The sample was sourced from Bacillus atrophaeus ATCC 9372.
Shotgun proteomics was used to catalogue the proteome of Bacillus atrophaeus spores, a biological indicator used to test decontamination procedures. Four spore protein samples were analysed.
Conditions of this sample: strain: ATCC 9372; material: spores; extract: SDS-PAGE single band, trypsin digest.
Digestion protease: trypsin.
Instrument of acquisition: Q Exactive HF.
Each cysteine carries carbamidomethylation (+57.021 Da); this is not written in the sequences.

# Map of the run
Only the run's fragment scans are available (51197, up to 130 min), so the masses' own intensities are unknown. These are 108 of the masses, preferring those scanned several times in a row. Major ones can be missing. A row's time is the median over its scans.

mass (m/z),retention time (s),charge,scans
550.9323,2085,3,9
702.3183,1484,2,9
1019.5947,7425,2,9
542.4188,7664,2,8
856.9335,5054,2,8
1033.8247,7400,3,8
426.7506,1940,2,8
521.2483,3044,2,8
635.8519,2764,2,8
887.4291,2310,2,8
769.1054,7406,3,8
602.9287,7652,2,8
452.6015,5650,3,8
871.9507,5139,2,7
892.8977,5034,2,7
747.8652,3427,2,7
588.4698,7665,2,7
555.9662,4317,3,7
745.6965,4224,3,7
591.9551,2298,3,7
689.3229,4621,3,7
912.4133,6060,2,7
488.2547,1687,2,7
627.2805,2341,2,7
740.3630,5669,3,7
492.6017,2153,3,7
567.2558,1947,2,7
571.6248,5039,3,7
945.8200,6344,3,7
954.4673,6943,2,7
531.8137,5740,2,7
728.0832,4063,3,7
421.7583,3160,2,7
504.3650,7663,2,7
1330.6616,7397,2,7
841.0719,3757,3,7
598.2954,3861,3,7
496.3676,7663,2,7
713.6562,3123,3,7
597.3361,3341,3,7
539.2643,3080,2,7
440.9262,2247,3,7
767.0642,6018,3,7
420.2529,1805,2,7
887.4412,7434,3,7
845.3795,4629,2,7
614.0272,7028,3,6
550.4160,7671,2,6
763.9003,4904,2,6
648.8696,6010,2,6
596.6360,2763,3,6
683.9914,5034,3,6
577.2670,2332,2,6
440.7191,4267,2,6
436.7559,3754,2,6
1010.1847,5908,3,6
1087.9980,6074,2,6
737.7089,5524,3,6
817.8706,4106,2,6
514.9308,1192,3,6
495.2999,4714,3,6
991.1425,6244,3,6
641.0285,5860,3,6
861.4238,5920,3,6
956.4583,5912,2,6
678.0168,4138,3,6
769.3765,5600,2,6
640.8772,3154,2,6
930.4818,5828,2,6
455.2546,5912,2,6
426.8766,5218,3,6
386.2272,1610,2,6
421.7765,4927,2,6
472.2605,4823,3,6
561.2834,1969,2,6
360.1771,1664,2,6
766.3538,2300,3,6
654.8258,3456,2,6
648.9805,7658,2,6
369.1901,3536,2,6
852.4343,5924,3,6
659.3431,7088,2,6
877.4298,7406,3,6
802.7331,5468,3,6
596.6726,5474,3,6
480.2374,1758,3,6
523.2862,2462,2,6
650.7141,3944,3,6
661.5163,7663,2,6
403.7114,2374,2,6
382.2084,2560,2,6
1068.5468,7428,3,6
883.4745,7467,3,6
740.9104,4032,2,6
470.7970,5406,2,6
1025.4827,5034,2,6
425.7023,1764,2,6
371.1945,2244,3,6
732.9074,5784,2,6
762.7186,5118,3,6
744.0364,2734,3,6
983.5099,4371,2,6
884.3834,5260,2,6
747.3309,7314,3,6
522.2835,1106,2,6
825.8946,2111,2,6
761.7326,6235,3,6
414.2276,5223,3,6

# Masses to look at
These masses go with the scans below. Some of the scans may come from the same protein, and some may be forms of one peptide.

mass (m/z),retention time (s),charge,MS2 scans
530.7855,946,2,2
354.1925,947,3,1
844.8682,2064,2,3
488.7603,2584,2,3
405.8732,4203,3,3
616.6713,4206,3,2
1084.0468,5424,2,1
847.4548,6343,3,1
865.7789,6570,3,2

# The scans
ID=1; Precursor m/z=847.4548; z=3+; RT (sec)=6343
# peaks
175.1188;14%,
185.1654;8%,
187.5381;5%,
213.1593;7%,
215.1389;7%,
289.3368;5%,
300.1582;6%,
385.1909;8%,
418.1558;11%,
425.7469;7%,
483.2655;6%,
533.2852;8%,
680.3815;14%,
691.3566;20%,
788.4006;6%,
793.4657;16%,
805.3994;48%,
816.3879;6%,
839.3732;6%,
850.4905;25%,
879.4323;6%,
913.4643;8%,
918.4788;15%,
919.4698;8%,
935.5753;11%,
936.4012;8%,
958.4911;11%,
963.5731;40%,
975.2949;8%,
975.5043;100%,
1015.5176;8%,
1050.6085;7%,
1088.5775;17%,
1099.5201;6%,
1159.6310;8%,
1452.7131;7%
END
Best hit: NNRPVVLGISTNDALGLNGTNLMR via the M+1 peak
ID confidence: 98%
Other candidates: n/a
Protein: Dipicolinate synthase subunit B (spoVFB, A0ABN3ZA29)
Peak annotations: [(175.1188, "y1"), (185.1654, "int VL-CO"), (213.1593, "int VL"), (385.1909, "b3"), (418.1558, "int STND"), (425.7469, "b8++"), (533.2852, "y4"), (680.3815, "b6"), (691.3566, "y6"), (793.4657, "b7"), (805.3994, "y7"), (850.4905, "b8"), (918.4788, "y8"), (935.5753, "a9"), (958.4911, "y9-NH3"), (963.5731, "b9"), (975.5043, "y9"), (1050.6085, "b10"), (1088.5775, "y10"), (1159.6310, "y11")]

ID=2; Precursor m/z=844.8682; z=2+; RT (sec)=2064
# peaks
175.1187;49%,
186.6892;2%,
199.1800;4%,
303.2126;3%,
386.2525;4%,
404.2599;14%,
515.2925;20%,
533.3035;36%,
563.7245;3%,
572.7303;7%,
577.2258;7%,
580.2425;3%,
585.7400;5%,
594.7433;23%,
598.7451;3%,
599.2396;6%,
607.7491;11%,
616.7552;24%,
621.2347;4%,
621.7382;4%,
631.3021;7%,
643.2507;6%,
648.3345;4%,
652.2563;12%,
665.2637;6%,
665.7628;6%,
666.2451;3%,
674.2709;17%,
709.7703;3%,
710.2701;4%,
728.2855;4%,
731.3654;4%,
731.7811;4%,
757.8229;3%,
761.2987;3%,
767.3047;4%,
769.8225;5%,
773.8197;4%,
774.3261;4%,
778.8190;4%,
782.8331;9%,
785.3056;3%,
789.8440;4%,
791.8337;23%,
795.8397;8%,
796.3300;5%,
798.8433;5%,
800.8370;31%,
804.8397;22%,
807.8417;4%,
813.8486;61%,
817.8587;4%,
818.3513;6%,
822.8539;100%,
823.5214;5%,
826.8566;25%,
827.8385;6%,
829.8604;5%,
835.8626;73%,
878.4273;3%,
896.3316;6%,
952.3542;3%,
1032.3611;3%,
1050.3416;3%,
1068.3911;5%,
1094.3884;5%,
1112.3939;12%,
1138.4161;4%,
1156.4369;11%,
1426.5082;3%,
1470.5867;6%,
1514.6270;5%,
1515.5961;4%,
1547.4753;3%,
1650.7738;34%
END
Best hit: no reliable match

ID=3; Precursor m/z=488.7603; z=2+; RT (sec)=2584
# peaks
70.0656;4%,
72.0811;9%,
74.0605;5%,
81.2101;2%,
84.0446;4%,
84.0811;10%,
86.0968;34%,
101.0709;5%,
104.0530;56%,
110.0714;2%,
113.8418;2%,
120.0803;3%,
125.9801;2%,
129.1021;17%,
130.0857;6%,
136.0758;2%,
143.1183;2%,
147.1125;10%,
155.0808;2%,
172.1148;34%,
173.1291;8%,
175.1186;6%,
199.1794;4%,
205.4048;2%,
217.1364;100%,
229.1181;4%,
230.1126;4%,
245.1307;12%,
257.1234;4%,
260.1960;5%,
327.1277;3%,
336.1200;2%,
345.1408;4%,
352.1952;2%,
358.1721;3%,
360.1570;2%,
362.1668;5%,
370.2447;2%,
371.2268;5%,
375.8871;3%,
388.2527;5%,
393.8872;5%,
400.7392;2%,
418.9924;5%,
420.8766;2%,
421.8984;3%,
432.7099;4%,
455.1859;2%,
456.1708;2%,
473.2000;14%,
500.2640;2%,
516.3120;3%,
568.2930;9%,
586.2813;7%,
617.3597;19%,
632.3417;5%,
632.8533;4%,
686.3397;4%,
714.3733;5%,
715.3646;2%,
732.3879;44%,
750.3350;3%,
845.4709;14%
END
Best hit: MLDTQQIK
ID confidence: 99%
Other candidates: n/a
Protein: 3-hydroxyacyl-[acyl-carrier-protein] dehydratase FabZ (fabZ, A0ABM5M211)
Peak annotations: [(74.0605, "Imm-T"), (84.0446, "Imm-Q-NH3"), (84.0811, "Imm-K-NH3"), (86.0968, "Imm-L/I"), (101.0709, "Imm-Q"), (104.0530, "Imm-M"), (129.1021, "y1-H2O"), (130.0857, "y1-NH3"), (147.1125, "y1"), (217.1364, "a2"), (229.1181, "int LD"), (230.1126, "int TQ"), (245.1307, "b2"), (257.1234, "int QQ"), (260.1960, "y2"), (327.1277, "int DTQ-H2O"), (345.1408, "int DTQ"), (358.1721, "int TQQ"), (360.1570, "b3"), (370.2447, "y3-H2O"), (371.2268, "y3-NH3"), (388.2527, "y3"), (473.2000, "int DTQQ"), (516.3120, "y4"), (617.3597, "y5"), (714.3733, "y6-H2O"), (715.3646, "y6-NH3"), (732.3879, "y6"), (845.4709, "y7")]

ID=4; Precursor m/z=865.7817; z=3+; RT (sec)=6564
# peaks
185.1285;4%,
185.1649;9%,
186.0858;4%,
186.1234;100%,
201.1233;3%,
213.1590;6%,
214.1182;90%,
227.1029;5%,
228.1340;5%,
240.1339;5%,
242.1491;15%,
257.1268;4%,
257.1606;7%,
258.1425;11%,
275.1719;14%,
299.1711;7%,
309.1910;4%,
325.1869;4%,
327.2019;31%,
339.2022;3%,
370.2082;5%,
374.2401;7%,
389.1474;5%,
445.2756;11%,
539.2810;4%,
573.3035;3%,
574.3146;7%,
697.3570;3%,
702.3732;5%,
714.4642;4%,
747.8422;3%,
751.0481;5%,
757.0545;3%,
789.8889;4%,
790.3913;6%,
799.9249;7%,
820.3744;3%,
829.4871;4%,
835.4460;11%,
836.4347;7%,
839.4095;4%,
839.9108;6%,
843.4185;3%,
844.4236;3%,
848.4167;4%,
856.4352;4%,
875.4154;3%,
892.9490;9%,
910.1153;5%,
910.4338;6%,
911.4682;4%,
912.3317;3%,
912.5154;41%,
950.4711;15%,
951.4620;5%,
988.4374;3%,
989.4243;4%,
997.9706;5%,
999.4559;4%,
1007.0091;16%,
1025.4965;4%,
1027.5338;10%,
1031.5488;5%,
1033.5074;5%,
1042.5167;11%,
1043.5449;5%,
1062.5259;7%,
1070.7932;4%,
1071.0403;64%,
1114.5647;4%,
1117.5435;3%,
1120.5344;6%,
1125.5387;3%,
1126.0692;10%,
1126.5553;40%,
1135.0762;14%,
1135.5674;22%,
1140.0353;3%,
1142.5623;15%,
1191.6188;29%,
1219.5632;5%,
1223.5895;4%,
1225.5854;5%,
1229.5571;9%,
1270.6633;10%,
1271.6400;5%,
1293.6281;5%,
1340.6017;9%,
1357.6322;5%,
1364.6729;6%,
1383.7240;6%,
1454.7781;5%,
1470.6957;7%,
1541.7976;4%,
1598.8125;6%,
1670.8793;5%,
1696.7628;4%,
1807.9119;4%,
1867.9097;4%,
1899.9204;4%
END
Best hit: NVIQGALDDAGSALKDDPLQEAVQK
ID confidence: 99%
Other candidates: n/a
Protein: Small acid-soluble spore protein J (BATR1942_14605, A0ABM5M152)
Peak annotations: [(185.1285, "int AL"), (185.1649, "int VI-CO"), (186.0858, "int QG"), (186.1234, "a2"), (213.1590, "int VI"), (214.1182, "b2"), (228.1340, "int VQ"), (242.1491, "int IQ"), (257.1606, "y2-H2O"), (258.1425, "y2-NH3"), (275.1719, "y2"), (299.1711, "int IQG"), (309.1910, "b3-H2O"), (327.2019, "b3"), (339.2022, "int PLQ"), (370.2082, "int IQGA"), (374.2401, "y3"), (445.2756, "y4"), (539.2810, "int PLQEA"), (574.3146, "y5"), (702.3732, "y6"), (799.9249, "y15++"), (835.4460, "y16++"), (892.9490, "y17++"), (912.5154, "y8"), (950.4711, "y18++"), (1007.0091, "y19++"), (1027.5338, "y9"), (1033.5074, "y20-H2O++"), (1042.5167, "y20++"), (1062.5259, "y21-NH3++"), (1071.0403, "y21++"), (1125.5387, "y10-NH3"), (1126.0692, "y22-H2O++"), (1126.5553, "y22-NH3++"), (1135.0762, "y22++"), (1142.5623, "y10"), (1191.6188, "y23++"), (1270.6633, "y11"), (1383.7240, "y12"), (1454.7781, "y13"), (1541.7976, "y14"), (1598.8125, "y15"), (1899.9204, "y18")]

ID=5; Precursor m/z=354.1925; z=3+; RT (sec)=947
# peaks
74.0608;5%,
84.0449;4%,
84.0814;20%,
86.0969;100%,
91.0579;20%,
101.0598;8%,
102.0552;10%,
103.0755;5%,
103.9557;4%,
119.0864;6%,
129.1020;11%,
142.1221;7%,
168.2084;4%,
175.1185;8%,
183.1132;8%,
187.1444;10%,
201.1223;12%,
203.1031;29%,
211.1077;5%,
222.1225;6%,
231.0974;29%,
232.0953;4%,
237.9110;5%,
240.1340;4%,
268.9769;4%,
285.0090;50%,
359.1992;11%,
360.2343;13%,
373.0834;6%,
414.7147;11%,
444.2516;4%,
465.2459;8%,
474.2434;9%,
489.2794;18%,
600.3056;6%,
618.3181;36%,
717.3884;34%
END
Best hit: ITEVEEGKR
ID confidence: 99%
Other candidates: n/a
Protein: 3-hydroxyacyl-[acyl-carrier-protein] dehydratase FabZ (fabZ, A0ABM5M211)
Peak annotations: [(74.0608, "Imm-T"), (84.0449, "Imm-E-H2O"), (84.0814, "Imm-K-NH3"), (86.0969, "Imm-L/I"), (102.0552, "Imm-E"), (175.1185, "y1"), (187.1444, "a2"), (203.1031, "int TE-CO"), (231.0974, "int TE"), (359.1992, "y6++"), (360.2343, "y3"), (414.7147, "y7-H2O++"), (474.2434, "y8++"), (489.2794, "y4"), (600.3056, "y5-H2O"), (618.3181, "y5"), (717.3884, "y6")]

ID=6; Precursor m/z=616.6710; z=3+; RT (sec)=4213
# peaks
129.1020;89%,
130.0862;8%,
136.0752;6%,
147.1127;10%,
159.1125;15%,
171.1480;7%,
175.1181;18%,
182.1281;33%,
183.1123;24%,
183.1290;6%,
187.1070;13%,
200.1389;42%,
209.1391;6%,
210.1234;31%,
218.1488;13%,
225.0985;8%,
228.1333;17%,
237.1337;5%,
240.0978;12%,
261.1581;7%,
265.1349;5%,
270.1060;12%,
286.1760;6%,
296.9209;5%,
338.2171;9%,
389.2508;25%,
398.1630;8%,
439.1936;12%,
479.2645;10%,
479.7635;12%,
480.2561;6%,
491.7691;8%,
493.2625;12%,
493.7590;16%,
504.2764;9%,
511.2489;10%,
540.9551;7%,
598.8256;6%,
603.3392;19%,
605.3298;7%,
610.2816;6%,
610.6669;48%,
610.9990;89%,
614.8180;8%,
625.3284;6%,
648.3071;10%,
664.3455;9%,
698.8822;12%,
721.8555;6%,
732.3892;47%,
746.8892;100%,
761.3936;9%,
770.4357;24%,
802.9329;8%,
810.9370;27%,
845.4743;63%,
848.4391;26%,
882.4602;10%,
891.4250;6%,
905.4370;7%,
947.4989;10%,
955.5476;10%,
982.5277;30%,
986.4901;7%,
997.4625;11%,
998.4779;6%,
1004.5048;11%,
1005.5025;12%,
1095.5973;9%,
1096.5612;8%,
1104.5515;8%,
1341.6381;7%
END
Best hit: QVKPGDQLHLEVDITR
ID confidence: 99%
Other candidates: n/a
Protein: 3-hydroxyacyl-[acyl-carrier-protein] dehydratase FabZ (fabZ, A0ABM5M211)
Peak annotations: [(175.1181, "y1"), (200.1389, "a2"), (210.1234, "b2-H2O"), (228.1333, "b2"), (270.1060, "int PGD"), (338.2171, "b3-H2O"), (389.2508, "y3"), (398.1630, "int PGDQ"), (491.7691, "y8++"), (493.2625, "b9-H2O++"), (493.7590, "b9-NH3++"), (504.2764, "y4"), (511.2489, "int PGDQL"), (603.3392, "y5"), (610.6669, "prec-H2O+++"), (610.9990, "prec-NH3+++"), (614.8180, "b11-NH3++"), (625.3284, "b6"), (648.3071, "int PGDQLH"), (664.3455, "b12-NH3++"), (732.3892, "y6"), (746.8892, "y13++"), (810.9370, "y14++"), (845.4743, "y7"), (982.5277, "y8"), (986.4901, "b9-NH3")]

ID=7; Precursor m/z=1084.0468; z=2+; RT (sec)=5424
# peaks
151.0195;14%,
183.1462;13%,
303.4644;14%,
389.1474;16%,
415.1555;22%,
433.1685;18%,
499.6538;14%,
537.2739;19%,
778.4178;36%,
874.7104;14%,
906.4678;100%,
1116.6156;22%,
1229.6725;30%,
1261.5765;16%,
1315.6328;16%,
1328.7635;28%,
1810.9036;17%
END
Best hit: ALSHQQLQPILVENYQGND
ID confidence: 90%
Other candidates: n/a
Protein: Dipicolinate synthase subunit B (spoVFB, A0ABN3ZA29)
Peak annotations: [(415.1555, "y4-H2O"), (433.1685, "y4"), (537.2739, "b5"), (778.4178, "b7"), (906.4678, "b8"), (1116.6156, "b10"), (1328.7635, "b12")]

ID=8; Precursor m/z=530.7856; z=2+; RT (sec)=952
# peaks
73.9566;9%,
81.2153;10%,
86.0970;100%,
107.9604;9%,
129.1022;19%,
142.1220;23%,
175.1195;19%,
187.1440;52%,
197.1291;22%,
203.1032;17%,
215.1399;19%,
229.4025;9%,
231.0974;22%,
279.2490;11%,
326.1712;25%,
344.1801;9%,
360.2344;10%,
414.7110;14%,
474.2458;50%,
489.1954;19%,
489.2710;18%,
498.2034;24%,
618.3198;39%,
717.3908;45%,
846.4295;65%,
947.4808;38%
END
The same neutral mass as scan 5, at another charge and at about the same time. Shared peaks include scan 5's y1, y3, y4, y5, y6 and y8++.
Best hit: ITEVEEGKR
ID confidence: 99%
Other candidates: n/a
Protein: 3-hydroxyacyl-[acyl-carrier-protein] dehydratase FabZ (fabZ, A0ABM5M211)
Peak annotations: [(86.0970, "Imm-L/I"), (175.1195, "y1"), (187.1440, "a2"), (197.1291, "b2-H2O"), (203.1032, "int TE-CO"), (215.1399, "b2"), (231.0974, "int TE"), (326.1712, "b3-H2O"), (344.1801, "b3"), (360.2344, "y3"), (414.7110, "y7-H2O++"), (474.2458, "y8++"), (489.2710, "y4"), (618.3198, "y5"), (717.3908, "y6"), (846.4295, "y7"), (947.4808, "y8")]

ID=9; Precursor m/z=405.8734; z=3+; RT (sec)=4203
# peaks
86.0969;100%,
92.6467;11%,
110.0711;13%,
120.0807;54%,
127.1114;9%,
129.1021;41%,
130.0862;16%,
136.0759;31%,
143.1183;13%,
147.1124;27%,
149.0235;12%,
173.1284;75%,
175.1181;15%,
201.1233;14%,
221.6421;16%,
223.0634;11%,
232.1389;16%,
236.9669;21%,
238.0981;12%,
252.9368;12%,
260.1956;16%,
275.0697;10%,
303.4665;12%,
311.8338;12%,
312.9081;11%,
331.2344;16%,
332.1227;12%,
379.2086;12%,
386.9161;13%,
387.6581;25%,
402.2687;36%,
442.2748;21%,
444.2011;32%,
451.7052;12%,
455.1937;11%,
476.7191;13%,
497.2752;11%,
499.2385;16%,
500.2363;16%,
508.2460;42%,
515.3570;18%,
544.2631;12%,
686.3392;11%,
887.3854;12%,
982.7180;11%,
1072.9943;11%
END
Best hit: TVENHPDYLK
ID confidence: 45%
Other candidates: n/a
Protein: Probable inorganic carbon transporter subunit DabB (dabB, A0ABM5M3Q2), if the peptide is right
Peak annotations: [(86.0969, "Imm-L/I"), (110.0711, "Imm-H"), (129.1021, "y1-H2O"), (130.0862, "y1-NH3"), (136.0759, "Imm-Y"), (147.1124, "y1"), (173.1284, "a2"), (201.1233, "b2"), (260.1956, "y2"), (444.2011, "b4"), (499.2385, "y8-H2O++"), (508.2460, "y8++")]

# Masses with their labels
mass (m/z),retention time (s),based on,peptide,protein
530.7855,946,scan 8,ITEVEEGKR,fabZ
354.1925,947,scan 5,ITEVEEGKR,fabZ
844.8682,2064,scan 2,unknown,-
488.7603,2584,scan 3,MLDTQQIK,fabZ
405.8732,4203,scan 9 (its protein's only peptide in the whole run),TVENHPDYLK (only a guess),"dabB, if the peptide is right (rests on one peptide)"
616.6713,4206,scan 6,QVKPGDQLHLEVDITR,fabZ
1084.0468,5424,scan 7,ALSHQQLQPILVENYQGND,spoVFB
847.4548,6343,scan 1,NNRPVVLGISTNDALGLNGTNLMR via the M+1 peak,spoVFB
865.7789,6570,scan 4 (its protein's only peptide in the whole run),NVIQGALDDAGSALKDDPLQEAVQK,Small acid-soluble spore protein J (A0ABM5M152) (rests on one peptide)

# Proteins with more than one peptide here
- Scans 1 and 7: 2 peptides of Dipicolinate synthase subunit B (spoVFB, A0ABN3ZA29). These scans cover residues 120-143 and 181-199 of its 199 residues.
- Scans 3, 5, 6 and 8: 3 peptides of 3-hydroxyacyl-[acyl-carrier-protein] dehydratase FabZ (fabZ, A0ABM5M211). These scans cover residues 1-8, 23-31 and 96-111 of its 144 residues.